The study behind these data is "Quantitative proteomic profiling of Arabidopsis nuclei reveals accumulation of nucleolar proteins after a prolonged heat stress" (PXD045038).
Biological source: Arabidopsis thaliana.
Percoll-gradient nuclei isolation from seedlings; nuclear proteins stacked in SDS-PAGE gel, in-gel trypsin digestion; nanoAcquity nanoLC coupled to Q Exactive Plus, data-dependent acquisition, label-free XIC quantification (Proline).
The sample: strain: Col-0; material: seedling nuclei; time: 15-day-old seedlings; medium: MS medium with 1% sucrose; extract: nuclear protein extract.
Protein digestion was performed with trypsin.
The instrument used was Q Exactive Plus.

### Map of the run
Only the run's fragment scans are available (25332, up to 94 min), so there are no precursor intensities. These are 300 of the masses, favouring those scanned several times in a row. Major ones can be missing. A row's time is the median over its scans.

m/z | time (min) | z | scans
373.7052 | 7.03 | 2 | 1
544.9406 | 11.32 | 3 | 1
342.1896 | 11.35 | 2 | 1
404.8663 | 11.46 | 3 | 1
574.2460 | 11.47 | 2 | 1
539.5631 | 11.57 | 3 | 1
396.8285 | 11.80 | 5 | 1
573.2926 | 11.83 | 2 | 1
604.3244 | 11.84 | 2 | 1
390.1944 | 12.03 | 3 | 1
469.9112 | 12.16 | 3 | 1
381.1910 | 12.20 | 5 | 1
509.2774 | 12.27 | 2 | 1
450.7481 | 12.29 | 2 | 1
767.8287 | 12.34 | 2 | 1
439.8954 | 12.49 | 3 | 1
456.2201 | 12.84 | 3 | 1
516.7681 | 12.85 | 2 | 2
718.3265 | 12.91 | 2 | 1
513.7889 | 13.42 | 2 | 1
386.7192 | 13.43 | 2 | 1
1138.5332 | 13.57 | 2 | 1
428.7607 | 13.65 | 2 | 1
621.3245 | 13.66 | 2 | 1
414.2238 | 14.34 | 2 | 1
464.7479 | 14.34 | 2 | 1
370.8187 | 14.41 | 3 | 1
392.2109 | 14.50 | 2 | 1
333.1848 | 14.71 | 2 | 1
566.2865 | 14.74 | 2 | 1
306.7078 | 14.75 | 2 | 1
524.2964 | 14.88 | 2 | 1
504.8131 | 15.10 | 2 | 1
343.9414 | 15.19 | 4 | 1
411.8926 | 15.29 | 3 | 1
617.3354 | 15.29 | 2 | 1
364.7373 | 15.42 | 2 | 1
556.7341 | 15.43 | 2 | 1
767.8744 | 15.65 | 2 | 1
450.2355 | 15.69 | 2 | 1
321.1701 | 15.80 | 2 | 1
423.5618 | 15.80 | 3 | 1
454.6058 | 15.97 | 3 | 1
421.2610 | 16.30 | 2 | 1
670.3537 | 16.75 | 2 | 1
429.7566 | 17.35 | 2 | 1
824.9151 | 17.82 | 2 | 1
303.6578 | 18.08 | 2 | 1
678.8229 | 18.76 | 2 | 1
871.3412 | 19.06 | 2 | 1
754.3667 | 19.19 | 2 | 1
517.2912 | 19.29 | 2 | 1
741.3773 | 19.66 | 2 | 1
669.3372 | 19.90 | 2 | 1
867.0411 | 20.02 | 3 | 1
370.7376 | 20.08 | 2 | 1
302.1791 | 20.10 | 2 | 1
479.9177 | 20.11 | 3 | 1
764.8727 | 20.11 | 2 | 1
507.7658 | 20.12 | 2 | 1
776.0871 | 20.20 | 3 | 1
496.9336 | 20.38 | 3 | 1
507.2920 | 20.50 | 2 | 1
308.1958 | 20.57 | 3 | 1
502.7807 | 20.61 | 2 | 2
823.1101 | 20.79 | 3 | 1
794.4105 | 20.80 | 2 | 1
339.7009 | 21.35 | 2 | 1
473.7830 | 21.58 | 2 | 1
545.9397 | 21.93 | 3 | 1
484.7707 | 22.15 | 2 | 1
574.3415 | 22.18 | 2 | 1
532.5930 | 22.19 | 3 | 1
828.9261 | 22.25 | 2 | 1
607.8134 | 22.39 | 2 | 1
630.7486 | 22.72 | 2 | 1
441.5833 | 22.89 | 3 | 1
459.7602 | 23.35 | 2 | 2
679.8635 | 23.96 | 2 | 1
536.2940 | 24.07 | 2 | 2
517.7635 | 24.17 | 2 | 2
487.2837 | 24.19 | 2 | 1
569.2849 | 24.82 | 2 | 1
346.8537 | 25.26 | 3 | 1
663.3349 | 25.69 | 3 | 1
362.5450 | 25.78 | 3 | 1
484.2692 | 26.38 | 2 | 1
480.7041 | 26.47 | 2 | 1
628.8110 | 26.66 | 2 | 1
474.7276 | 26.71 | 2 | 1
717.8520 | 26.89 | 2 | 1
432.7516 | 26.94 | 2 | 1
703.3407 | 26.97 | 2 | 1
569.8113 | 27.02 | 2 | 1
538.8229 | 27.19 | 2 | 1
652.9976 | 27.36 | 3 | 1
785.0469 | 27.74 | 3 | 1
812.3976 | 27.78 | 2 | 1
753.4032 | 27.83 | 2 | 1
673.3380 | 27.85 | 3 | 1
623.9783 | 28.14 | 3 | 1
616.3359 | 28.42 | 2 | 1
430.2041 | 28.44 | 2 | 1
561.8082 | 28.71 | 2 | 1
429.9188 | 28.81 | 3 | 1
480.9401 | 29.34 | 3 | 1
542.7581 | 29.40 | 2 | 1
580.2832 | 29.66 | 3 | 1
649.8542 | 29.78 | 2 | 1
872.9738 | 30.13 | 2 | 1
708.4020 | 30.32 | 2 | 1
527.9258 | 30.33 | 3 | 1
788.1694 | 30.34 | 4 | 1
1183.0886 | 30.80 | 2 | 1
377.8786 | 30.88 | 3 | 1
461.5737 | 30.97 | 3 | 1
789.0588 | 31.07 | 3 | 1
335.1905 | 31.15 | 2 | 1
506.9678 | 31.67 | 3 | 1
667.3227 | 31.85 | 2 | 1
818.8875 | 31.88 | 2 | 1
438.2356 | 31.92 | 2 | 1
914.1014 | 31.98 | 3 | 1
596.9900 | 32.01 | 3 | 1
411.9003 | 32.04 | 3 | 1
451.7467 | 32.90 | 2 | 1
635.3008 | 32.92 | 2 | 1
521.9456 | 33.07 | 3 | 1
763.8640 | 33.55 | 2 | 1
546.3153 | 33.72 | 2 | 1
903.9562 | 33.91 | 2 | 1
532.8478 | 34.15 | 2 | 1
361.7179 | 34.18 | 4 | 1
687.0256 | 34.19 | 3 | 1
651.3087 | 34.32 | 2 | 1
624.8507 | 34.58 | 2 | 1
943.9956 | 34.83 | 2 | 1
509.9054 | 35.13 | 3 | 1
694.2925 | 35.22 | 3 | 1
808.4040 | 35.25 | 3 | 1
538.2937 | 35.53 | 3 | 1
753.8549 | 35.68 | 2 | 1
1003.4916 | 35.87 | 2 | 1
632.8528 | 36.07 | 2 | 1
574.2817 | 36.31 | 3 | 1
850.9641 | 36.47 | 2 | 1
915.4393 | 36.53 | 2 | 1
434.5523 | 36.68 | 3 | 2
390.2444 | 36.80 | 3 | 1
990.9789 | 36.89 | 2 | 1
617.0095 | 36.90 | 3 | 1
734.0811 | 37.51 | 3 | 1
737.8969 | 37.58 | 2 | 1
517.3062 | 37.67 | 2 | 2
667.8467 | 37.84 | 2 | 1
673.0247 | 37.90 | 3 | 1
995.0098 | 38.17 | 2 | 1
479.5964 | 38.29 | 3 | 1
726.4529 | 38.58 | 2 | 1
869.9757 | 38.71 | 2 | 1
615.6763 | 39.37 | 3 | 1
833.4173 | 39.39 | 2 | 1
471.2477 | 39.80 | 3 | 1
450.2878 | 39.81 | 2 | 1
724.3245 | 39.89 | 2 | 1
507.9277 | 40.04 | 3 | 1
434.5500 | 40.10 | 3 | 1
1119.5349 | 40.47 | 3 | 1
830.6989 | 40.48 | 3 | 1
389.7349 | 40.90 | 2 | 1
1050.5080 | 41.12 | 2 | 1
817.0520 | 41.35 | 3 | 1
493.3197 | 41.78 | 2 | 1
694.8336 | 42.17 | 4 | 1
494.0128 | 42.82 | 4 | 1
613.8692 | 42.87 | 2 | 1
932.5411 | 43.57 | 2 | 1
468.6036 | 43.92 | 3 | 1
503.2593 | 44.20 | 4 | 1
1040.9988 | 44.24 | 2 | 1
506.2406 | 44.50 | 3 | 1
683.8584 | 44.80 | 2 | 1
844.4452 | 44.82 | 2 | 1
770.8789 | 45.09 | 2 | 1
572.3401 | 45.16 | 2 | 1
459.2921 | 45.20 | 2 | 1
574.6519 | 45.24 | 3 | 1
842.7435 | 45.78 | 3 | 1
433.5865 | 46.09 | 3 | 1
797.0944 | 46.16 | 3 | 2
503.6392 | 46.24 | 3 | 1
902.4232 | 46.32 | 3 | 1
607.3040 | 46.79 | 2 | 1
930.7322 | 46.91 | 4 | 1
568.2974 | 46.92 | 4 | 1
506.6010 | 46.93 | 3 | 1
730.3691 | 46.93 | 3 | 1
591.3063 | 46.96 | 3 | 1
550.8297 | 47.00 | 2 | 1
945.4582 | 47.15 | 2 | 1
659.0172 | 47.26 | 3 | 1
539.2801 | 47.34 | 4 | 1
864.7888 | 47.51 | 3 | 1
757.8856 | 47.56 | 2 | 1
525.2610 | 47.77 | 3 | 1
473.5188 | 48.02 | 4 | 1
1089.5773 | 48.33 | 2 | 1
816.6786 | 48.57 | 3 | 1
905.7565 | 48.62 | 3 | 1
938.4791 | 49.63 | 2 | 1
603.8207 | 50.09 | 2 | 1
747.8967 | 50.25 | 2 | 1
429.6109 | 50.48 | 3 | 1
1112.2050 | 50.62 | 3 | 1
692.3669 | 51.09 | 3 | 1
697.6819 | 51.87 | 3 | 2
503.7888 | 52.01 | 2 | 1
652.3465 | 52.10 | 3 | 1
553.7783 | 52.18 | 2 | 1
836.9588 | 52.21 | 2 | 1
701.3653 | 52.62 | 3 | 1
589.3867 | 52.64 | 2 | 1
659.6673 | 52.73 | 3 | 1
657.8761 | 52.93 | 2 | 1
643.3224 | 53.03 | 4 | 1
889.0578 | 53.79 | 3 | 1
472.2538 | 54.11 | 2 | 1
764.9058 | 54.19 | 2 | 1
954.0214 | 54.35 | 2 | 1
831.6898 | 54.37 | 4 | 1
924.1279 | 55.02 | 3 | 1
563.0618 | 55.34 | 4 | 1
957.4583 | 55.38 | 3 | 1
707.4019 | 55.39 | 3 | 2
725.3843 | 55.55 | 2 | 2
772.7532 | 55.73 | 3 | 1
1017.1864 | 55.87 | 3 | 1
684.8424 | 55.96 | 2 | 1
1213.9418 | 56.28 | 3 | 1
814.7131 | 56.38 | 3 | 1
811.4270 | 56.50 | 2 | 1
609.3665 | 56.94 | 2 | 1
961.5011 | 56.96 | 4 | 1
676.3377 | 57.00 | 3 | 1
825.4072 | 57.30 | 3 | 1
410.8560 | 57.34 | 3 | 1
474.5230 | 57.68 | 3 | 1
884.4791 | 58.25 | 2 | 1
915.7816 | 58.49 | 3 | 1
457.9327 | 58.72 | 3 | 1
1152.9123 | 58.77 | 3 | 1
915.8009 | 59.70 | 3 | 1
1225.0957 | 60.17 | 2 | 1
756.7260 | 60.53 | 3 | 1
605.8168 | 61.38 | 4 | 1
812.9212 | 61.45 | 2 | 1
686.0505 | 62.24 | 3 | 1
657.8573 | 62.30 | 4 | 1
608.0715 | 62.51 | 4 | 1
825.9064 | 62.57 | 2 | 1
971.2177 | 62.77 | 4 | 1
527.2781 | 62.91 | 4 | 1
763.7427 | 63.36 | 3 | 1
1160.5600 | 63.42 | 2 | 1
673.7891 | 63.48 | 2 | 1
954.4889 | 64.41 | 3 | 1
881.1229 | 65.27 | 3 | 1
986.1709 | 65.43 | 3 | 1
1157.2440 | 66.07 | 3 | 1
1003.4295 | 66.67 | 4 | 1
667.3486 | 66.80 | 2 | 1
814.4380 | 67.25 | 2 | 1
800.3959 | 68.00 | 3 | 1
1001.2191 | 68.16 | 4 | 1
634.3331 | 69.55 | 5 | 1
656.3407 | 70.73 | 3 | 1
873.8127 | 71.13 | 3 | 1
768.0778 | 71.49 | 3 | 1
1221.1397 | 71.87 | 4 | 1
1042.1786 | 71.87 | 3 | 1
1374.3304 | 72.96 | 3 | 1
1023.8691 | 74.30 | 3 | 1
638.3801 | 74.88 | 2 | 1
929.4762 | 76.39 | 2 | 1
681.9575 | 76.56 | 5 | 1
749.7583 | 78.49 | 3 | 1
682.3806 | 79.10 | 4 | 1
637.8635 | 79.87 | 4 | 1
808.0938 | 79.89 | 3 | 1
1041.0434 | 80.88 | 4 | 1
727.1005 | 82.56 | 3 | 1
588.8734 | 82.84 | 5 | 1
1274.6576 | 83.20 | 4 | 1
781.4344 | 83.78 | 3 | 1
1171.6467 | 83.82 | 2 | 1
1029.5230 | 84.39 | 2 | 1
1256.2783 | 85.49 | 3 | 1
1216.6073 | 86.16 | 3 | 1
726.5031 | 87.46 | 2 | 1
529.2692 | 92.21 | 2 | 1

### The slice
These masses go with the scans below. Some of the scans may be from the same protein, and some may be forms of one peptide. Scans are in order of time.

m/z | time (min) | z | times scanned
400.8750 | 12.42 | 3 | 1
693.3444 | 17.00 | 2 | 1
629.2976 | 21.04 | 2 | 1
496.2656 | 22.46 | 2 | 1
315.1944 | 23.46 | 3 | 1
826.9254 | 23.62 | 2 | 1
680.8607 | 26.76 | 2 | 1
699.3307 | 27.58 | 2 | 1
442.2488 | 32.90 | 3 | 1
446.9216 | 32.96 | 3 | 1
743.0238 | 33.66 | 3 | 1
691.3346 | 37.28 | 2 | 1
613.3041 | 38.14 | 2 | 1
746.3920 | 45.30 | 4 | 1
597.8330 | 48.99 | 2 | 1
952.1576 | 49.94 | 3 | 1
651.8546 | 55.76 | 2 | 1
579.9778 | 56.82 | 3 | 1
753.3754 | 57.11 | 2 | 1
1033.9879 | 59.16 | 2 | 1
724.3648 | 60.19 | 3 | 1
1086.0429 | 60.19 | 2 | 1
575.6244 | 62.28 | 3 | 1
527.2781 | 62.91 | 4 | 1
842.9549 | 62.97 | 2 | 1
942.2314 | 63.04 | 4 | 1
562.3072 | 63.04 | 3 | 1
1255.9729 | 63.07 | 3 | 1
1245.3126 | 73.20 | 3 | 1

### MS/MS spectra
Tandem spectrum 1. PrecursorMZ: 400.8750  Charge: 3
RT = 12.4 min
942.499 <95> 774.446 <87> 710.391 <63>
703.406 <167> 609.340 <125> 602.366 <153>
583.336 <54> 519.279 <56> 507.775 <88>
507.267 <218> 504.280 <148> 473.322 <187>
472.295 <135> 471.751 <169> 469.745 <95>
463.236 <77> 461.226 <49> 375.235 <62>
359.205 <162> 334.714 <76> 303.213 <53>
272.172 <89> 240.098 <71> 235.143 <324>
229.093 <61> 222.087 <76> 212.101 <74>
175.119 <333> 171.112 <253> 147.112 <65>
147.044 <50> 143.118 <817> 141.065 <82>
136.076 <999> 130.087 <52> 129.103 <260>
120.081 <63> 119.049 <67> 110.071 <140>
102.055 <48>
Ranking:
1. YVNNTHLSPR: confident
Source protein: Metal-dependent protein hydrolase (MJC20.7, F4K000)
Peak annotations: H immonium = 110.071, Y immonium = 136.076, y1+ = 175.119, int NN = 229.093, a2+ = 235.143, y2+ = 272.172, y3+ = 359.205, y8++ = 469.745, y9++ = 519.279, y6+ = 710.391

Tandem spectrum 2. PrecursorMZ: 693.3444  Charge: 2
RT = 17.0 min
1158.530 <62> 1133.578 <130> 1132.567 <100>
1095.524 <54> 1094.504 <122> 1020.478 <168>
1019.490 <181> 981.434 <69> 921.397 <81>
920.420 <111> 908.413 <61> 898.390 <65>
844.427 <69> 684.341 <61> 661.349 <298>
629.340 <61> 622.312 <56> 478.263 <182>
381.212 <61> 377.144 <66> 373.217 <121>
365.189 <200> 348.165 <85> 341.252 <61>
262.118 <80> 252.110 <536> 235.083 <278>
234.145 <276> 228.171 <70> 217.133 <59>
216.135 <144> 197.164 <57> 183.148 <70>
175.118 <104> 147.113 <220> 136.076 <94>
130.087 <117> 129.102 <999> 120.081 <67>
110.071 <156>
Ranking:
1. KVLM[+15.9949]EM[+15.9949]GSPFSK: confident
Source protein: Glutamate--glyoxylate aminotransferase 1 (GGAT1, Q9LR30)
Peak annotations: F immonium = 120.081, y1-H2O+ = 129.102, y1-NH3+ = 130.087, y1+ = 147.113, y2-H2O+ = 216.135, b2+ = 228.171, y2+ = 234.145, b3+ = 341.252, y3+ = 381.212, y4+ = 478.263, y6+ = 622.312, parent-H2O++ = 684.341, y8+ = 898.390, b8+ = 908.413, y9-CH4SO+ = 981.434, y10+ = 1158.530

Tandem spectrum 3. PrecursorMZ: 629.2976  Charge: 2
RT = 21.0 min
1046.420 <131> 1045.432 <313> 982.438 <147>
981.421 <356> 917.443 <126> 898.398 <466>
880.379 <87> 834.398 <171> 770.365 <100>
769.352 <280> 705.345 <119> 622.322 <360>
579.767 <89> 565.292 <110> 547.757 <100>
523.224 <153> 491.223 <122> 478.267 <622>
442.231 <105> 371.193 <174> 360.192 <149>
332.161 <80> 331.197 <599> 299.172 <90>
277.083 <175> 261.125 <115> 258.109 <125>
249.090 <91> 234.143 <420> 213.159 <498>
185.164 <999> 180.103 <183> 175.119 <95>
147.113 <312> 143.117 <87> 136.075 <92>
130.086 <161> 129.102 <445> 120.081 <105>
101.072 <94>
Compared with scan 2, this peptide measures about 128.09 Da lighter. Shared peaks include that scan's y1+, y2+, y4+, y6+ and y8+. Moved by the same mass: scan 2's b3+ to 213.159 (b2+ here).
Ranking:
1. VLM[+15.9949]EM[+15.9949]GSPFSK: confident
Source protein: Glutamate--glyoxylate aminotransferase 1 (GGAT1, Q9LR30)
Peak annotations: F immonium = 120.081, y1-H2O+ = 129.102, y1-NH3+ = 130.086, y1+ = 147.113, a2+ = 185.164, b2+ = 213.159, y2+ = 234.143, int M[+15.9949]E-CO = 249.090, int LM[+15.9949] = 261.125, int M[+15.9949]E = 277.083, int SPF = 332.161, b3+ = 360.192, y4+ = 478.267, y9-CH4SO++ = 491.223, y9++ = 523.224, y5+ = 565.292, y10++ = 579.767, y6+ = 622.322, y7+ = 769.352, y8-CH4SO+ = 834.398, y8-H2O+ = 880.379, y8+ = 898.398, y9+ = 1045.432

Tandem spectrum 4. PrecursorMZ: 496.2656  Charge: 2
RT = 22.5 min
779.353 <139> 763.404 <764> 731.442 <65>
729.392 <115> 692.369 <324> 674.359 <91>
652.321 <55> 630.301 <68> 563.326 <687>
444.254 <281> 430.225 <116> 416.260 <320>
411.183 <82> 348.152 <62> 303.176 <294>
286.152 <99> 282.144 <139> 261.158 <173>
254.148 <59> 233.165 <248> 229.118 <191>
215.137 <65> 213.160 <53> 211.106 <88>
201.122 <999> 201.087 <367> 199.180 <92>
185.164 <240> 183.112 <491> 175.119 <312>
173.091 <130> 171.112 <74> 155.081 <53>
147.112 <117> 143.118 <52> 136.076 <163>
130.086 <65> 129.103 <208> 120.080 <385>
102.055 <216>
Ranking:
1. EVAEFIQR: confident
Source protein: Glutamate--glyoxylate aminotransferase 1 (GGAT1, Q9LR30)
Peak annotations: a1+ = 102.055, F immonium = 120.080, int VA-CO = 143.118, int VA = 171.112, int AE-CO = 173.091, y1+ = 175.119, int AE = 201.087, a2+ = 201.122, b2-H2O+ = 211.106, b2+ = 229.118, int FI-CO = 233.165, int FI = 261.158, b3-H2O+ = 282.144, y2-NH3+ = 286.152, y2+ = 303.176, int AEF = 348.152, b4-H2O+ = 411.183, y3+ = 416.260, y4+ = 563.326, y5-H2O+ = 674.359, y5+ = 692.369, y6+ = 763.404

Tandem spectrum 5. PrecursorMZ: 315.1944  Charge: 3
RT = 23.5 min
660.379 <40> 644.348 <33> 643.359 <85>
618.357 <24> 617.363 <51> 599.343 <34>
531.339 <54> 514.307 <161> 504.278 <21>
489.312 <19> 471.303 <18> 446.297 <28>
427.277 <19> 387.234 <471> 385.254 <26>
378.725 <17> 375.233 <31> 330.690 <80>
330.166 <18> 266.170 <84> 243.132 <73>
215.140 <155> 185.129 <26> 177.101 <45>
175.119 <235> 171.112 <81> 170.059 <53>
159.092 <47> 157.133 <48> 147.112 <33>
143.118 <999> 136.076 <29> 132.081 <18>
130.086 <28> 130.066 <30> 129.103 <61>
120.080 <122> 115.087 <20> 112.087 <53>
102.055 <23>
Ranking:
1. GILESLRR: probable
Source protein: Glutamate--glyoxylate aminotransferase 1 (GGAT1, Q9LR30) (or a close relative)
Peak annotations: E immonium = 102.055, R-NH3 immonium = 112.087, a2+ = 143.118, b2+ = 171.112, y1+ = 175.119, int LE-CO = 215.140, int LE = 243.132, y4++ = 266.170, int LES = 330.166, y5++ = 330.690, y6-NH3++ = 378.725, y6++ = 387.234, y3-NH3+ = 427.277, y4-NH3+ = 514.307, y4+ = 531.339, y5-NH3+ = 643.359, y5+ = 660.379

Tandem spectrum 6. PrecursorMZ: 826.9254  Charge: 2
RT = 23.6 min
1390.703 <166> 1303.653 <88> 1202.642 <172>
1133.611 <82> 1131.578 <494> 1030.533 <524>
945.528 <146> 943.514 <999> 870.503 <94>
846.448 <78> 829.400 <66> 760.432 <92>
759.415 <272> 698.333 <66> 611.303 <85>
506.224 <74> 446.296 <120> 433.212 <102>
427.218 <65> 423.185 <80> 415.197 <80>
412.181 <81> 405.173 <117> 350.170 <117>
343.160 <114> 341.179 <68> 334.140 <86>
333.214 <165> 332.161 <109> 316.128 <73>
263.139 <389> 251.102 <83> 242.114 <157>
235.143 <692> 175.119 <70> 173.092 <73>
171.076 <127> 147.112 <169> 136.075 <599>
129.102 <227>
Ranking:
1. VYSTATSPSPSEISVK: possible
2. VYSTATSPSPSELSVK: possible
Source protein: Metal-dependent protein hydrolase (MJC20.7, F4K000)
Peak annotations (best match): y1-H2O+ = 129.102, Y immonium = 136.075, y1+ = 147.112, int TA = 173.092, a2+ = 235.143, int YS = 251.102, b2+ = 263.139, b3-H2O+ = 332.161, y3+ = 333.214, b3+ = 350.170, int YSTA = 423.185, int PSEI = 427.218, b4-H2O+ = 433.212, y4+ = 446.296, int PSPSEI = 611.303, y7+ = 759.415, y8+ = 846.448, y9+ = 943.514, y10+ = 1030.533, y11+ = 1131.578, y12+ = 1202.642, y13+ = 1303.653, y14+ = 1390.703

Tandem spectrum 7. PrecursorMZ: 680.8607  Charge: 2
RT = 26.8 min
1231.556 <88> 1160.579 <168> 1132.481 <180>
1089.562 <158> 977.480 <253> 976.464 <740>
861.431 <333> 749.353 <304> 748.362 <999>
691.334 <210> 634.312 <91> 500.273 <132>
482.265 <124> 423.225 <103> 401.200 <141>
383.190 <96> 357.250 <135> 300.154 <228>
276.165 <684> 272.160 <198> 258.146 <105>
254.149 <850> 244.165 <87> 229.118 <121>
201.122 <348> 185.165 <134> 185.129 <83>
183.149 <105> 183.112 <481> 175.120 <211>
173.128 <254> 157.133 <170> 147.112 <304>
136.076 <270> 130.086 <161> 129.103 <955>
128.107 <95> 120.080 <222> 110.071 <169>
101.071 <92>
Ranking:
1. VTAIDLGGSGVDTR: confident
Source protein: Methylesterase 10 (MES10, Q8S9K8)
Peak annotations: int AI-CO = 157.133, a2+ = 173.128, y1+ = 175.120, b2-H2O+ = 183.112, int AI = 185.129, b2+ = 201.122, int ID = 229.118, a3+ = 244.165, b3-H2O+ = 254.149, b3+ = 272.160, y2+ = 276.165, int AID = 300.154, int TAID = 401.200, b5-H2O+ = 482.265, b5+ = 500.273, y6+ = 634.312, y7+ = 691.334, y8+ = 748.362, y9+ = 861.431, y10+ = 976.464, y11+ = 1089.562, y12+ = 1160.579

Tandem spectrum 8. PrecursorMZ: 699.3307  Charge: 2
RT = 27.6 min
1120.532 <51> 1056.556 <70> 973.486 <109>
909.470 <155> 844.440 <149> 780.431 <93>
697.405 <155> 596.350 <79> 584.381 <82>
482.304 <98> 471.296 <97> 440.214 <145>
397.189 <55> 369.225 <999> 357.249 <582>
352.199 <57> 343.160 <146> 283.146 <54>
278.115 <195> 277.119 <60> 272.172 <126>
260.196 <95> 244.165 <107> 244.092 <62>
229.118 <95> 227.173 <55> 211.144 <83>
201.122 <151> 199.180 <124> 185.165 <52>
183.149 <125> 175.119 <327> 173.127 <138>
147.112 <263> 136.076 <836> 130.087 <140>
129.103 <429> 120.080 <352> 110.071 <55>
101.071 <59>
Ranking:
1. GGYFEM[+15.9949]TNLPPR: possible
2. GGYFEM[+15.9949]TNIPPR: possible
Source protein: Glutamate--glyoxylate aminotransferase 1 (GGAT1, Q9LR30) (or a close relative)
Peak annotations (best match): F immonium = 120.080, Y immonium = 136.076, y1+ = 175.119, int LP-CO = 183.149, int LP = 211.144, y2+ = 272.172, int FE = 277.119, b3+ = 278.115, y3-NH3+ = 352.199, y3+ = 369.225, y4+ = 482.304, y5+ = 596.350, y6+ = 697.405, y7+ = 844.440, y8+ = 973.486, y9-CH4SO+ = 1056.556, y9+ = 1120.532

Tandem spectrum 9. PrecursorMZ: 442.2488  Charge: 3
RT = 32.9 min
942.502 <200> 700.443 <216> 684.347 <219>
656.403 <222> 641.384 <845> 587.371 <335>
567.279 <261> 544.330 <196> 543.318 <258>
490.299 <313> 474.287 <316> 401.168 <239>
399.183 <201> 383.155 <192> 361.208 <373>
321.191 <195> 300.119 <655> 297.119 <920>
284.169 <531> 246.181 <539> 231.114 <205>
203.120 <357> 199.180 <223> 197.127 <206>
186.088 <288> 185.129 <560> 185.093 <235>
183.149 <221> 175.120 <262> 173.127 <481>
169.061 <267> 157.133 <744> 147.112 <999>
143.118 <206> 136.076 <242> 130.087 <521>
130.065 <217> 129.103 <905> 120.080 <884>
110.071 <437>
Ranking:
1. LATPSDVPFIHK: confident
Source protein: GCN5-related N-acetyltransferase 8 (GNAT8, Q9ZV06)
Peak annotations: H immonium = 110.071, F immonium = 120.080, y1-H2O+ = 129.103, y1-NH3+ = 130.087, y1+ = 147.112, a2+ = 157.133, int PS = 185.093, b2+ = 185.129, int VP = 197.127, y2+ = 284.169, int PSD = 300.119, y5++ = 321.191, int PSDV = 399.183, int TPSD = 401.168, y4+ = 544.330, b6-H2O+ = 567.279, y5+ = 641.384, b7+ = 684.347, y8+ = 942.502

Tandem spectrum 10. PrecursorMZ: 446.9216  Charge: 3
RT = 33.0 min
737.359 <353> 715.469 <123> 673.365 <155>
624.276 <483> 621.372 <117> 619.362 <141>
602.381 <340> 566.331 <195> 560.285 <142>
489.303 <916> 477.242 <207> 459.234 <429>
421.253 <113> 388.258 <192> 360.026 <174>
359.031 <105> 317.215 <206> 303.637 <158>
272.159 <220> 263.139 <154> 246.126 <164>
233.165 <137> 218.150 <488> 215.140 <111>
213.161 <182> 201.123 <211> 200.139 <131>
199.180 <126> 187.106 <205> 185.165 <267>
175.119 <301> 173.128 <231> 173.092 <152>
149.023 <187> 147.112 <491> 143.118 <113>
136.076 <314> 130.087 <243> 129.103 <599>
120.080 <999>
Ranking:
1. KGFGSM[+15.9949]LLTAVAK: confident
Source protein: GCN5-related N-acetyltransferase 8 (GNAT8, Q9ZV06)
Peak annotations: F immonium = 120.080, y1-H2O+ = 129.103, y1-NH3+ = 130.087, y1+ = 147.112, int TA = 173.092, y2-H2O+ = 200.139, y2-NH3+ = 201.123, y2+ = 218.150, int TAV = 272.159, b6-H2O++ = 303.637, y3+ = 317.215, y4+ = 388.258, b5-H2O+ = 459.234, b5+ = 477.242, y5+ = 489.303, y6+ = 602.381, b6+ = 624.276, b7-CH4SO+ = 673.365, y7+ = 715.469, b7+ = 737.359

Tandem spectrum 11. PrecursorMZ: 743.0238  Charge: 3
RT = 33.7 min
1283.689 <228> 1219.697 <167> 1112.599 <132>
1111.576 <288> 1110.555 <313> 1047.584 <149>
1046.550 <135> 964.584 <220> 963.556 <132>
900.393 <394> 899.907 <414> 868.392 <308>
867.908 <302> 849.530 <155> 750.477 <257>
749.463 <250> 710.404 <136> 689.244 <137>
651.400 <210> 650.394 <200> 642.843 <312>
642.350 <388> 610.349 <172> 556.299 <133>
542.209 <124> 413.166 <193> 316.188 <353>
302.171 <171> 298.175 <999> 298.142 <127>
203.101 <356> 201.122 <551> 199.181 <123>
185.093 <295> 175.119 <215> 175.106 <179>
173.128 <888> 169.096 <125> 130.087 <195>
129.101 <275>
Ranking:
1. TTILPAEDEM[+15.9949]PEIM[+15.9949]DSFKK: possible
Source protein: Glutamate--glyoxylate aminotransferase 1 (GGAT1, Q9LR30), if the peptide is right
Peak annotations: y1-H2O+ = 129.101, y1-NH3+ = 130.087, a2+ = 175.106, b2-H2O+ = 185.093, b2+ = 203.101, int PAE = 298.142, b3-H2O+ = 298.175, b3+ = 316.188, int PAED = 413.166, int PAEDE = 542.209, int PAEDEM[+15.9949] = 689.244, y15++ = 899.907, y9-CH4SO+ = 1046.550, y9+ = 1110.555

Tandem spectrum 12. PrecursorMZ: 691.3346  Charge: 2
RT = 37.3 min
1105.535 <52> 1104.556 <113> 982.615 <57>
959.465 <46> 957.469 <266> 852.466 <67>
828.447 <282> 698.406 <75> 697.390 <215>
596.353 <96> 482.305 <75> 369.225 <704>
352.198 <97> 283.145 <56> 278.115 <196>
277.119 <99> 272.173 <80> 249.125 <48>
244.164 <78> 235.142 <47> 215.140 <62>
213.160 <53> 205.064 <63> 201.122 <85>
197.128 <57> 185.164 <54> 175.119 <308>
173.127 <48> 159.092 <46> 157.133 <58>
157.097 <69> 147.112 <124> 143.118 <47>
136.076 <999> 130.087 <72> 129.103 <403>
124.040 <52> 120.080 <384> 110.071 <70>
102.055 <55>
Ranking:
1. GGYFEMTNLPPR: possible
2. GGYFEMTNIPPR: possible
Source protein: Glutamate--glyoxylate aminotransferase 1 (GGAT1, Q9LR30) (or a close relative)
Peak annotations (best match): E immonium = 102.055, F immonium = 120.080, Y immonium = 136.076, y1+ = 175.119, int FE-CO = 249.125, y2+ = 272.173, int FE = 277.119, b3+ = 278.115, y3-NH3+ = 352.198, y3+ = 369.225, y4+ = 482.305, y5+ = 596.353, y6+ = 697.390, y7+ = 828.447, y9+ = 1104.556

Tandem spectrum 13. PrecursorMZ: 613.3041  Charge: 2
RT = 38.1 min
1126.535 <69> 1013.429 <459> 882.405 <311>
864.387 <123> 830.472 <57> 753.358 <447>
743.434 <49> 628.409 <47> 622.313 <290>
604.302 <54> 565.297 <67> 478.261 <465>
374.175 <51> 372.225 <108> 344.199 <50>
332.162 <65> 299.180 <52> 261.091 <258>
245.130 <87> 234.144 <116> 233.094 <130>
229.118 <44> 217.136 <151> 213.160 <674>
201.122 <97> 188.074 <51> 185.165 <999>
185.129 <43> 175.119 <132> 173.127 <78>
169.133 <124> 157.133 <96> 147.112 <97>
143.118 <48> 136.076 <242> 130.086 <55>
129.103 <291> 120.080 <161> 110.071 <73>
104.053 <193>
Relative to scan 3, the neutral mass is about 31.99 Da lighter. The peaks in common include scan 3's b2+, y1+, y2+, y4+, y5+ and y6+. Moved by the same mass: that scan's y9+ to 1013.429.
Ranking:
1. VLMEMGSPFSK: confident
Source protein: Glutamate--glyoxylate aminotransferase 1 (GGAT1, Q9LR30)
Peak annotations: M immonium = 104.053, F immonium = 120.080, y1-H2O+ = 129.103, y1-NH3+ = 130.086, y1+ = 147.112, a2+ = 185.165, b2+ = 213.160, int LM-CO = 217.136, int ME-CO = 233.094, y2+ = 234.144, int LM = 245.130, int ME = 261.091, int SPF = 332.162, b3+ = 344.199, int LME = 374.175, y4+ = 478.261, y5+ = 565.297, parent-H2O++ = 604.302, y6+ = 622.313, y7+ = 753.358, y8-H2O+ = 864.387, y8+ = 882.405, y9+ = 1013.429, y10+ = 1126.535

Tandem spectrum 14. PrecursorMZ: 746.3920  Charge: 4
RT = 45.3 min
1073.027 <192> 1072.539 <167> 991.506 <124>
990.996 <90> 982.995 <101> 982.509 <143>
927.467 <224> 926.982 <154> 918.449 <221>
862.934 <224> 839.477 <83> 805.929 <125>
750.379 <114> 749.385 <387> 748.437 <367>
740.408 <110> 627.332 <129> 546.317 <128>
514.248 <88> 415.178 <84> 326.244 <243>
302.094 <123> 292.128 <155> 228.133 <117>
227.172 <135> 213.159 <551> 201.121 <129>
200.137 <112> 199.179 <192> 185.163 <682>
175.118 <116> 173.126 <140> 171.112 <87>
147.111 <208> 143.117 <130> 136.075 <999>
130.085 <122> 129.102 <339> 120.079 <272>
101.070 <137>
Ranking:
1. LVLLGDEVYQQNIYQDERPFISSKK: probable
Source protein: Glutamate--glyoxylate aminotransferase 1 (GGAT1, Q9LR30) (or a close relative)
Peak annotations: Q immonium = 101.070, F immonium = 120.079, y1-H2O+ = 129.102, y1-NH3+ = 130.085, Y immonium = 136.075, int LG-CO = 143.117, y1+ = 147.111, int LG = 171.112, int IS-CO = 173.126, a2+ = 185.163, int LL-CO = 199.179, int NI-CO = 200.137, int IS = 201.121, b2+ = 213.159, int LL = 227.172, int NI = 228.133, int YQ = 292.128, int GDE = 302.094, b3+ = 326.244, int LGDE = 415.178, y9++ = 546.317, b7+ = 740.408, y12++ = 749.385, y13++ = 805.929, b8+ = 839.477, y14++ = 862.934, y15-NH3++ = 918.449, y15++ = 926.982, y16-NH3++ = 982.509, y16++ = 990.996, y16++ 13C = 991.506, y17++ = 1072.539

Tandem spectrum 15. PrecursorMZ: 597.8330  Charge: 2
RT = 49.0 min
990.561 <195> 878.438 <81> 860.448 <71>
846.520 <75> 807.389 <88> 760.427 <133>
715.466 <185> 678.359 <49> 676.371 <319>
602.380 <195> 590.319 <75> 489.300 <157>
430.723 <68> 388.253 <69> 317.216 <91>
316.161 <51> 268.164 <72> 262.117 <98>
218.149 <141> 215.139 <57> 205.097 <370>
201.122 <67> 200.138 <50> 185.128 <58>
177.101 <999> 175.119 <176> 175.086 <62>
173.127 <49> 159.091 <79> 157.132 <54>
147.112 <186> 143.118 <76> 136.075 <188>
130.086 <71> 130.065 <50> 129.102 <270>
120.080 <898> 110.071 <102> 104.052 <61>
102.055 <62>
Compared with scan 10, this peptide measures about 144.09 Da lighter. Recurring here: that scan's y1+, y2+, y3+, y4+, y5+, y6+ and y7+.
Ranking:
1. GFGSMLLTAVAK: confident
Source protein: GCN5-related N-acetyltransferase 8 (GNAT8, Q9ZV06)
Peak annotations: M immonium = 104.052, F immonium = 120.080, y1-H2O+ = 129.102, y1-NH3+ = 130.086, y1+ = 147.112, a2+ = 177.101, y2-H2O+ = 200.138, y2-NH3+ = 201.122, b2+ = 205.097, int LT = 215.139, y2+ = 218.149, b3+ = 262.117, y3+ = 317.216, y4+ = 388.253, y5+ = 489.300, y6+ = 602.380, y7+ = 715.466, b9+ = 878.438, y10+ = 990.561

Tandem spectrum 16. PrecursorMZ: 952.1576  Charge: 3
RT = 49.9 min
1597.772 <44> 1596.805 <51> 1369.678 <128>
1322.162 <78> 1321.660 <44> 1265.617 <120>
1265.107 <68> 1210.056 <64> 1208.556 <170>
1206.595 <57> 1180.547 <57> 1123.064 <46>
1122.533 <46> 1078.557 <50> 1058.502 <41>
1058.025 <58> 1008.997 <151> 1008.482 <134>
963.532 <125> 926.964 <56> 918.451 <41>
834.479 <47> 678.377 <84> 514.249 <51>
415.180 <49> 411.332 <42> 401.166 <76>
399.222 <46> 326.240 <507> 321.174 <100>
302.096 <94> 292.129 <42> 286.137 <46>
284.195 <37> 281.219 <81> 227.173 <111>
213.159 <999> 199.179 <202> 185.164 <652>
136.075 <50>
Compared with scan 14, this peptide measures about 128.09 Da lighter. Recurring here: that scan's b2+ and b3+. Moved by the same mass, divided by the ion's charge: scan 14's y16++ to 926.964 (y15++ here), y17++ to 1008.482 (y16++ here).
Ranking:
1. LVLLGDEVYQQNIYQDERPFISSK: confident
Source protein: Glutamate--glyoxylate aminotransferase 1 (GGAT1, Q9LR30) (or a close relative)
Peak annotations: Y immonium = 136.075, a2+ = 185.164, int LL-CO = 199.179, b2+ = 213.159, int LL = 227.173, int LLG = 284.195, int LGD = 286.137, int YQ = 292.129, int GDE = 302.096, y3+ = 321.174, b3+ = 326.240, int LLGD = 399.222, int GDEV = 401.166, int LGDE = 415.180, y6+ = 678.377, y7+ = 834.479, y15-NH3++ = 918.451, y15++ = 926.964, y8+ = 963.532, y16++ = 1008.482, y17++ = 1058.025, y9+ = 1078.557, y18++ = 1122.533, y10+ = 1206.595, y20++ = 1208.556, y21++ = 1265.107, y21++ 13C = 1265.617, y22++ = 1321.660, y22++ 13C = 1322.162, y11+ = 1369.678, y13+ = 1596.805

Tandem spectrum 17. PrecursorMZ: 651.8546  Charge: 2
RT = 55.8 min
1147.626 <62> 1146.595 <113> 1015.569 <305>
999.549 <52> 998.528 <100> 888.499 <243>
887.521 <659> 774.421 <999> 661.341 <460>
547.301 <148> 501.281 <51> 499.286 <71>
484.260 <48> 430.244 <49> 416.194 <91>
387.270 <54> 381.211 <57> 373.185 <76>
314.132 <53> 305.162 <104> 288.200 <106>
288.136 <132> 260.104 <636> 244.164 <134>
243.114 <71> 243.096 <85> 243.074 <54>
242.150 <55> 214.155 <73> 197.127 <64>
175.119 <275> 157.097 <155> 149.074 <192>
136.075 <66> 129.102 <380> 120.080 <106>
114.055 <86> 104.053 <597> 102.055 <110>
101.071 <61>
Ranking:
1. GVMQILNC[+57.0215]VIR: confident
Source protein: Glutamate--glyoxylate aminotransferase 1 (GGAT1, Q9LR30) (or a close relative)
Peak annotations: Q immonium = 101.071, M immonium = 104.053, a2+ = 129.102, b2+ = 157.097, y1+ = 175.119, int QI-CO = 214.155, int QI = 242.150, int MQ = 260.104, b3+ = 288.136, y2+ = 288.200, y3+ = 387.270, b4+ = 416.194, y4+ = 547.301, y5+ = 661.341, y6+ = 774.421, y7+ = 887.521, y8-NH3+ = 998.528, y8+ = 1015.569, y9+ = 1146.595

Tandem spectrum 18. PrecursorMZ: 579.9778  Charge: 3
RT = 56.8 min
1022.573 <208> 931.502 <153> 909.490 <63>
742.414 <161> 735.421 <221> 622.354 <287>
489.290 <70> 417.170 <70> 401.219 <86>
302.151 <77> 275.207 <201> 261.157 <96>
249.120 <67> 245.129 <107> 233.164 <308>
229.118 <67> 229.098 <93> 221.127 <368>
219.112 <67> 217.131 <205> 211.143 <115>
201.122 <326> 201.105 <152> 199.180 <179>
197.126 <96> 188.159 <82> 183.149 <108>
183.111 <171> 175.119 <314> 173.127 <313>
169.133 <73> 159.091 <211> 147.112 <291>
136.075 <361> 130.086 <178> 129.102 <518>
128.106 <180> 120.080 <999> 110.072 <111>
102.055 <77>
Ranking:
1. VTDPFGVTWIFAEKK: probable
Source protein: Uncharacterized protein At5g48480 (At5g48480, Q9LV66)
Peak annotations: E immonium = 102.055, F immonium = 120.080, y1-H2O+ = 129.102, y1-NH3+ = 130.086, y1+ = 147.112, W immonium = 159.091, a2+ = 173.127, b2-H2O+ = 183.111, b2+ = 201.122, int PF-CO = 217.131, int FA = 219.112, int IF-CO = 233.164, int PF = 245.129, int IF = 261.157, y2+ = 275.207, int PFG = 302.151, int TWI = 401.219, y5+ = 622.354, y8+ = 1022.573

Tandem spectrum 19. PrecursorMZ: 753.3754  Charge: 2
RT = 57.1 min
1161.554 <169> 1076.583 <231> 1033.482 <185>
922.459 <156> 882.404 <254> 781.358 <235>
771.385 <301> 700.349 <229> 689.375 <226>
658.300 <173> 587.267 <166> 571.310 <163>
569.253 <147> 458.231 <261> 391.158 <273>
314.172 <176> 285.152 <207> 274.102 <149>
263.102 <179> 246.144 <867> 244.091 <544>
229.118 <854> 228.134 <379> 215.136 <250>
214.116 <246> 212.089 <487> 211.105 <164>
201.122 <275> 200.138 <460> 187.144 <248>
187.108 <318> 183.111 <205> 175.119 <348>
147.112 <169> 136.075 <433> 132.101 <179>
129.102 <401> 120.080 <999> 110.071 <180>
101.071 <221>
Ranking:
1. LTGDALEAFDQVNI: confident
Source protein: GCN5-related N-acetyltransferase 8 (GNAT8, Q9ZV06)
Peak annotations: Q immonium = 101.071, F immonium = 120.080, y1+ = 132.101, a2+ = 187.144, b2+ = 215.136, y2-H2O+ = 228.134, y2-NH3+ = 229.118, int GDA = 244.091, y2+ = 246.144, int TGD = 274.102, int ALE = 314.172, int FDQ = 391.158, b5+ = 458.231, b6+ = 571.310, b7+ = 700.349, b8+ = 771.385, b10+ = 1033.482, b11+ = 1161.554

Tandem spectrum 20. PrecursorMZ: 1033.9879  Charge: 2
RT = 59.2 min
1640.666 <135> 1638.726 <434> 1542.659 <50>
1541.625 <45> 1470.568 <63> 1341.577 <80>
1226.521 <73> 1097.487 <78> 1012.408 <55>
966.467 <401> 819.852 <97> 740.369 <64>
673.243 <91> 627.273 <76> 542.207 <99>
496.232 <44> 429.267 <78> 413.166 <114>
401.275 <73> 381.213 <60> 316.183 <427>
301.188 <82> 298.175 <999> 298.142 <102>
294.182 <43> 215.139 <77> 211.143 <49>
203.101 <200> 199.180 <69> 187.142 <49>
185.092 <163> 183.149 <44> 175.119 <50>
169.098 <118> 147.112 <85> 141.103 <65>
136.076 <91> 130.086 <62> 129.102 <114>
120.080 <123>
Ranking:
1. TTILPAEDEMPEIMDSFK: confident
Source protein: Glutamate--glyoxylate aminotransferase 1 (GGAT1, Q9LR30)
Peak annotations: F immonium = 120.080, y1-H2O+ = 129.102, y1-NH3+ = 130.086, int PA-CO = 141.103, y1+ = 147.112, int PA = 169.098, int LP-CO = 183.149, b2-H2O+ = 185.092, int TI-CO = 187.142, b2+ = 203.101, int LP = 211.143, int TI = 215.139, y2+ = 294.182, b3-H2O+ = 298.175, b3+ = 316.183, y3+ = 381.213, a4+ = 401.275, int PAED = 413.166, b4+ = 429.267, y4+ = 496.232, int PAEDE = 542.207, y5+ = 627.273, int PAEDEM = 673.243, y6+ = 740.369, y14++ = 819.852, y8+ = 966.467, y9+ = 1097.487, y10+ = 1226.521, y11+ = 1341.577, y13+ = 1541.625, y14+ = 1638.726

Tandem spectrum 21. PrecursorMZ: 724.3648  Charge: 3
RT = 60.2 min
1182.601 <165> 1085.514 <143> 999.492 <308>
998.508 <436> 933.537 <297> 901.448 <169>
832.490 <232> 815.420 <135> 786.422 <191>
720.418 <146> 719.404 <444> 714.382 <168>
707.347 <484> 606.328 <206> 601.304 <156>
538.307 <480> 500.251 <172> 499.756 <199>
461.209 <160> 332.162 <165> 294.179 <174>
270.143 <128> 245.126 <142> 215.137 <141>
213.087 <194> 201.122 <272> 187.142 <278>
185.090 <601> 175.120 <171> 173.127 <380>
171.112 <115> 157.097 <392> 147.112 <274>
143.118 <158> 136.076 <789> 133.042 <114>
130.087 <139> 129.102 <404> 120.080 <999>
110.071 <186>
Ranking:
1. SPFPATITSSPSPDFTPFFK: confident
Source protein: GCN5-related N-acetyltransferase 8 (GNAT8, Q9ZV06)
Peak annotations: F immonium = 120.080, y1-H2O+ = 129.102, y1-NH3+ = 130.087, y1+ = 147.112, a2+ = 157.097, b2+ = 185.090, int PD = 213.087, int TI = 215.137, int PAT = 270.143, y2+ = 294.179, b3+ = 332.162, y8++ = 499.756, b5+ = 500.251, y4+ = 538.307, b6+ = 601.304, b7+ = 714.382, y6+ = 786.422, b8+ = 815.420, y7+ = 901.448, y8+ = 998.508, y9+ = 1085.514, y10+ = 1182.601

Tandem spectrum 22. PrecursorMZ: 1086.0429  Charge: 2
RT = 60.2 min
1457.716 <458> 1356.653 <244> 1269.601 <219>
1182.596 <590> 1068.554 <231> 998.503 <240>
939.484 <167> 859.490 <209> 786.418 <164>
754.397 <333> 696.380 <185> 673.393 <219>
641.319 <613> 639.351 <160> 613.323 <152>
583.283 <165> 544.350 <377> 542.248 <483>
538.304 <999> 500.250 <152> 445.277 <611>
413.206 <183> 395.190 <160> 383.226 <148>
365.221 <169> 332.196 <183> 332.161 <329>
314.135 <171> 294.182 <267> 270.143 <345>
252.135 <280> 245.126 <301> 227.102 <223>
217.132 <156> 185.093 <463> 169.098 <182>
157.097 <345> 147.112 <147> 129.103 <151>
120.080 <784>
Same neutral mass as scan 21, in a different charge state and at about the same time. Recurring here: scan 21's b3+, b5+, y1+, y2+, y4+, y6+, y8+ and y10+.
Ranking:
1. SPFPATITSSPSPDFTPFFK: confident
Source protein: GCN5-related N-acetyltransferase 8 (GNAT8, Q9ZV06)
Peak annotations: F immonium = 120.080, y1-H2O+ = 129.103, y1+ = 147.112, a2+ = 157.097, int PA = 169.098, b2+ = 185.093, y2+ = 294.182, b3+ = 332.161, b5+ = 500.250, y4+ = 538.304, b6-H2O+ = 583.283, y5+ = 639.351, b7-H2O+ = 696.380, y6+ = 786.418, y8+ = 998.503, y10+ = 1182.596, y12+ = 1356.653, y13+ = 1457.716

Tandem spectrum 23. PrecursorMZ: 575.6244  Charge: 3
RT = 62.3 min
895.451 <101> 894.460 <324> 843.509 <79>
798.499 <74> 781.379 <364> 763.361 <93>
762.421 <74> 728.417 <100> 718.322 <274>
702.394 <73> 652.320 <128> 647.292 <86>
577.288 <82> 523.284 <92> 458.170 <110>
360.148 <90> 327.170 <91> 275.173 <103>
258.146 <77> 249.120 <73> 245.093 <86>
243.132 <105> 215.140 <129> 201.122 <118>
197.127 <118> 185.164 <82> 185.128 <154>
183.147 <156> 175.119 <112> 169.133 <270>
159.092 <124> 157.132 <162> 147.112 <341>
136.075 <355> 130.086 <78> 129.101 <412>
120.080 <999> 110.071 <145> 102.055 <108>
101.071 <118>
Ranking:
1. LMEC[+57.0215]LAILEETFQK: confident
Source protein: Glutathione S-transferase U13 (GSTU13, Q9FUS6)
Peak annotations: Q immonium = 101.071, E immonium = 102.055, F immonium = 120.080, y1-H2O+ = 129.101, y1-NH3+ = 130.086, y1+ = 147.112, int LA-CO = 157.132, int LA = 185.128, int LE-CO = 215.140, int LE = 243.132, y2-NH3+ = 258.146, y2+ = 275.173, y4+ = 523.284, b5+ = 647.292, y5+ = 652.320, b6+ = 718.322, y6-H2O+ = 763.361, y6+ = 781.379, y7+ = 894.460

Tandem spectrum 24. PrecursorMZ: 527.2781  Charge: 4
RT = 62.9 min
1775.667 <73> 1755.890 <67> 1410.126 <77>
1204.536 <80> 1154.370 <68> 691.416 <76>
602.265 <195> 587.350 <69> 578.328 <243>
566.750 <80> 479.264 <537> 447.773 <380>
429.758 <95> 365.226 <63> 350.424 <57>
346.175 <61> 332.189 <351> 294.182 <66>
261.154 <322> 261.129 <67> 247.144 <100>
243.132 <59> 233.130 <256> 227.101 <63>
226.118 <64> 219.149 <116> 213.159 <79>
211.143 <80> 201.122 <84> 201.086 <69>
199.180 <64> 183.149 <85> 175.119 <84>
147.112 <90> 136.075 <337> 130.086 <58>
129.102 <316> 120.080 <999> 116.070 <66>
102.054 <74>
Ranking:
1. M[+15.9949]LNEDELRDAVLLVFANK: confident
Source protein: ADP-ribosylation factor 1 (ARF1, P36397) (or a close relative)
Peak annotations: E immonium = 102.054, F immonium = 120.080, y1-H2O+ = 129.102, y1-NH3+ = 130.086, y1+ = 147.112, int VL = 213.159, int VF-CO = 219.149, a2+ = 233.130, int EL = 243.132, int VF = 247.144, b2+ = 261.129, y2+ = 261.154, y3+ = 332.189, y4+ = 479.264, b9++ = 566.750, y5+ = 578.328, b10++ = 602.265, y6+ = 691.416

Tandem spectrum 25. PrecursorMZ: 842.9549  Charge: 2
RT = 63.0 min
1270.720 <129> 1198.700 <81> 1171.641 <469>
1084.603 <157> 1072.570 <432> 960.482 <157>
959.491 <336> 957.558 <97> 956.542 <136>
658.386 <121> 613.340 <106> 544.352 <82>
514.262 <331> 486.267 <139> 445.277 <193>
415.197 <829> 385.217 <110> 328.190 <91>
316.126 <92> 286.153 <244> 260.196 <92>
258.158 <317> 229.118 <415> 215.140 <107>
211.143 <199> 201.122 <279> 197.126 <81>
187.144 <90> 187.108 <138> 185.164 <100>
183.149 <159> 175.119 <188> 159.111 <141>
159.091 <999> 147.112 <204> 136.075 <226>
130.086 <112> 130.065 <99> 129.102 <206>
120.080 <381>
Ranking:
1. VEWVVLDWNVNAIK: confident
Source protein: GCN5-related N-acetyltransferase 8 (GNAT8, Q9ZV06)
Peak annotations: y1-H2O+ = 129.102, y1-NH3+ = 130.086, y1+ = 147.112, W immonium = 159.091, a2+ = 201.122, b2+ = 229.118, int WV-CO = 258.158, y2+ = 260.196, int WV = 286.153, int EW = 316.126, b3+ = 415.197, y4+ = 445.277, a4+ = 486.267, b4+ = 514.262, y5+ = 544.352, b5+ = 613.340, y6+ = 658.386, y8+ = 959.491, y9+ = 1072.570, y10+ = 1171.641, y11+ = 1270.720

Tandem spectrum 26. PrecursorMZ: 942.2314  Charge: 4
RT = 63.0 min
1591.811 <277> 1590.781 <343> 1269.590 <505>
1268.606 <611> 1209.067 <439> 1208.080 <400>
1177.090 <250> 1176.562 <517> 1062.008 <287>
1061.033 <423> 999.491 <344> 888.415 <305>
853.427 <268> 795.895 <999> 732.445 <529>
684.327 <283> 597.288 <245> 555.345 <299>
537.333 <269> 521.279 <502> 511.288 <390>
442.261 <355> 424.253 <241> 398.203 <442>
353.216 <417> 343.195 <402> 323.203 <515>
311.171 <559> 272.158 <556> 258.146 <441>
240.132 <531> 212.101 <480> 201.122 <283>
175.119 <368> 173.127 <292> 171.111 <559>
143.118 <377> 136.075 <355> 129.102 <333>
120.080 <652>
Ranking:
1. VASIALSPNVSAQIFM[+15.9949]GLM[+15.9949]VNPPKPGDISYDQFAR: probable
Source protein: Glutamate--glyoxylate aminotransferase 1 (GGAT1, Q9LR30)
Peak annotations: F immonium = 120.080, Y immonium = 136.075, a2+ = 143.118, b2+ = 171.111, int SI-CO = 173.127, y1+ = 175.119, int SI = 201.122, int PN = 212.101, b3-H2O+ = 240.132, b3+ = 258.146, int ASI = 272.158, int PNV = 311.171, int ASIA = 343.195, b4-H2O+ = 353.216, int SPNV = 398.203, b5-H2O+ = 424.253, b5+ = 442.261, y4+ = 521.279, b6-H2O+ = 537.333, b6+ = 555.345, y14++ = 795.895, y8+ = 999.491, y19++ = 1061.033, y21++ = 1208.080, y11+ = 1268.606, y14+ = 1590.781

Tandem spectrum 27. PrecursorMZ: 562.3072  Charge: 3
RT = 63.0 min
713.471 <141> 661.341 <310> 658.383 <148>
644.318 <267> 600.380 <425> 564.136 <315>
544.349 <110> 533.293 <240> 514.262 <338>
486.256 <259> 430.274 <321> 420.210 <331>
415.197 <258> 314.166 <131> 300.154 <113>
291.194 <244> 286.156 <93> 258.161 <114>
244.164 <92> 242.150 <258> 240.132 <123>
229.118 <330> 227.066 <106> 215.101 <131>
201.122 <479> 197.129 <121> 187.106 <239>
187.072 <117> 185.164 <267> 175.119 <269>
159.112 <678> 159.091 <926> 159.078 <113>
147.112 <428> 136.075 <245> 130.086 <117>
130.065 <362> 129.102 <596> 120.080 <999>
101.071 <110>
The same neutral mass as scan 25, in a different charge state and at about the same time. Shared peaks include that scan's b2+, b3+, b4+, y1+, y5+ and y6+.
Ranking:
1. VEWVVLDWNVNAIK: probable
Source protein: GCN5-related N-acetyltransferase 8 (GNAT8, Q9ZV06)
Peak annotations: y1-H2O+ = 129.102, y1-NH3+ = 130.086, y1+ = 147.112, W immonium = 159.091, a2+ = 201.122, b2+ = 229.118, b3+ = 415.197, b4+ = 514.262, y5+ = 544.349, y6+ = 658.383

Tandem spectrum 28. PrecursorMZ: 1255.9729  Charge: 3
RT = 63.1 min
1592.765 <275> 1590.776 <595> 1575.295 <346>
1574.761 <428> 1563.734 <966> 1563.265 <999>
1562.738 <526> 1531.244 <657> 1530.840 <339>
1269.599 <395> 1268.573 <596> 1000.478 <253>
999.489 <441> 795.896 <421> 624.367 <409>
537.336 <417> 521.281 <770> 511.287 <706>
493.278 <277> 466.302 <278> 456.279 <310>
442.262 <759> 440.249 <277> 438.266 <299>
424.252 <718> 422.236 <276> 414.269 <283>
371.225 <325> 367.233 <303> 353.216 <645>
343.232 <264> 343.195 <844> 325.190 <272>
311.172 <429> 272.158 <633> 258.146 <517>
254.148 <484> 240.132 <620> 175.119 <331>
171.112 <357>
The same neutral mass as scan 26, in a different charge state and at about the same time. Shared peaks include scan 26's b2+, b3+, b5+, y1+, y4+, y8+, y14+ and y14++.
Ranking:
1. VASIALSPNVSAQIFM[+15.9949]GLM[+15.9949]VNPPKPGDISYDQFAR: probable
Source protein: Glutamate--glyoxylate aminotransferase 1 (GGAT1, Q9LR30)
Peak annotations: b2+ = 171.112, y1+ = 175.119, b3-H2O+ = 240.132, int ASI-H2O = 254.148, b3+ = 258.146, int ASI = 272.158, int PNV = 311.172, int ASIA = 343.195, a4+ = 343.232, b4-H2O+ = 353.216, b4+ = 371.225, a5+ = 414.269, b5-H2O+ = 424.252, b5+ = 442.262, y4+ = 521.281, b6-H2O+ = 537.336, b7-H2O+ = 624.367, y14++ = 795.896, y8+ = 999.489, y11+ = 1268.573, y28++ = 1562.738, y14+ = 1590.776

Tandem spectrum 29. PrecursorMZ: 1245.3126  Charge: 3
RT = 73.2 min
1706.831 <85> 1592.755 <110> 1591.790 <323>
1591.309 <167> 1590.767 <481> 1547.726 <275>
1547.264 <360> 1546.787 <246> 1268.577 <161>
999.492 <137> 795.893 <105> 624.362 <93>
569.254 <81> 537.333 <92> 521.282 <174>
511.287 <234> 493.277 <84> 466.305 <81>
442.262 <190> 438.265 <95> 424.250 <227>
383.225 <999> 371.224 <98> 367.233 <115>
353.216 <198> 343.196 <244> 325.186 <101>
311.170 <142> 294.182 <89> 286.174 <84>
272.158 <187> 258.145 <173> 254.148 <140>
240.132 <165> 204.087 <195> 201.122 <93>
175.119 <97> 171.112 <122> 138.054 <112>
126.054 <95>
Compared with scan 26, this peptide measures about 31.98 Da lighter. Recurring here: scan 26's b2+, b3+, b5+, y1+, y4+, y8+, y14+ and y14++.
Ranking:
1. VASIALSPNVSAQIFMGLMVNPPKPGDISYDQFAR: probable
Source protein: Glutamate--glyoxylate aminotransferase 1 (GGAT1, Q9LR30)
Peak annotations: b2+ = 171.112, y1+ = 175.119, b3-H2O+ = 240.132, int ASI-H2O = 254.148, b3+ = 258.145, int ASI = 272.158, int PNV = 311.170, int ASIA = 343.196, b4-H2O+ = 353.216, b4+ = 371.224, b5-H2O+ = 424.250, b5+ = 442.262, y4+ = 521.282, b6-H2O+ = 537.333, b7-H2O+ = 624.362, y14++ = 795.893, y8+ = 999.492, y11+ = 1268.577, y28++ = 1546.787, y14+ = 1590.767

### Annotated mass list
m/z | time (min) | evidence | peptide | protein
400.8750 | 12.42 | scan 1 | YVNNTHLSPR | MJC20.7
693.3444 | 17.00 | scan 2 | KVLM[+15.9949]EM[+15.9949]GSPFSK | GGAT1
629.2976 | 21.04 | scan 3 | VLM[+15.9949]EM[+15.9949]GSPFSK | GGAT1
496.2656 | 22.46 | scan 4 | EVAEFIQR | GGAT1
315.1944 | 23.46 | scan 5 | GILESLRR | GGAT1 (or a close relative)
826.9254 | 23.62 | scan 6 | VYSTATSPSPSEISVK (I or L uncertain) | MJC20.7
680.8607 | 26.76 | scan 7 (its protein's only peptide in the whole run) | VTAIDLGGSGVDTR | MES10 (rests on one peptide)
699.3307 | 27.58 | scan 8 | GGYFEM[+15.9949]TNLPPR (I or L uncertain) | GGAT1 (or a close relative)
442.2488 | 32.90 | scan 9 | LATPSDVPFIHK | GNAT8
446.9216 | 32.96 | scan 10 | KGFGSM[+15.9949]LLTAVAK | GNAT8
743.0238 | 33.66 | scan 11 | TTILPAEDEM[+15.9949]PEIM[+15.9949]DSFKK (uncertain) | GGAT1, if the peptide is right
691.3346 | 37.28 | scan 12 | GGYFEMTNLPPR (I or L uncertain) | GGAT1 (or a close relative)
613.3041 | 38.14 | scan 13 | VLMEMGSPFSK | GGAT1
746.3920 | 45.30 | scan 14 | LVLLGDEVYQQNIYQDERPFISSKK | GGAT1 (or a close relative)
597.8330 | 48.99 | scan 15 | GFGSMLLTAVAK | GNAT8
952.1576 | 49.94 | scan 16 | LVLLGDEVYQQNIYQDERPFISSK | GGAT1 (or a close relative)
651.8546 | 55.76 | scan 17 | GVMQILNC[+57.0215]VIR | GGAT1 (or a close relative)
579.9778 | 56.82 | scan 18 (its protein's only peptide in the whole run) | VTDPFGVTWIFAEKK | At5g48480 (rests on one peptide)
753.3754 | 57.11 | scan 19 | LTGDALEAFDQVNI | GNAT8
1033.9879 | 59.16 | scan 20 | TTILPAEDEMPEIMDSFK | GGAT1
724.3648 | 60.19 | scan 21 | SPFPATITSSPSPDFTPFFK | GNAT8
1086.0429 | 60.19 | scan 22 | SPFPATITSSPSPDFTPFFK | GNAT8
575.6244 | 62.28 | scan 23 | LMEC[+57.0215]LAILEETFQK | GSTU13
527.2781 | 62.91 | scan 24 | M[+15.9949]LNEDELRDAVLLVFANK | ARF1 (or a close relative)
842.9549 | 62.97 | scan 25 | VEWVVLDWNVNAIK | GNAT8
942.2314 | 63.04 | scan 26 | VASIALSPNVSAQIFM[+15.9949]GLM[+15.9949]VNPPKPGDISYDQFAR | GGAT1
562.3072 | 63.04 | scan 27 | VEWVVLDWNVNAIK | GNAT8
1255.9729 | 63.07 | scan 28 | VASIALSPNVSAQIFM[+15.9949]GLM[+15.9949]VNPPKPGDISYDQFAR | GGAT1
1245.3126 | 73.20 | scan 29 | VASIALSPNVSAQIFMGLMVNPPKPGDISYDQFAR | GGAT1

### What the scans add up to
- Scans 1 and 6: 2 peptides of Metal-dependent protein hydrolase (MJC20.7, F4K000). These scans cover residues 36-51 and 191-200 of its 373 residues.
- Scans 2, 3, 4, 5, 8, 12, 13, 14, 16, 17, 20, 26, 28 and 29: 10 peptides of Glutamate--glyoxylate aminotransferase 1 (GGAT1, Q9LR30). These scans cover residues 115-122, 142-152, 244-279, 301-312, 320-354, 358-365 and 445-462 of its 481 residues. 5 of the peptides could also come from a close relative. Scan 11 may belong here too.
- Scans 9, 10, 15, 19, 21, 22, 25 and 27: 6 peptides of GCN5-related N-acetyltransferase 8 (GNAT8, Q9ZV06). These scans cover residues 36-47, 92-111, 170-182, 192-205 and 223-236 of its 236 residues.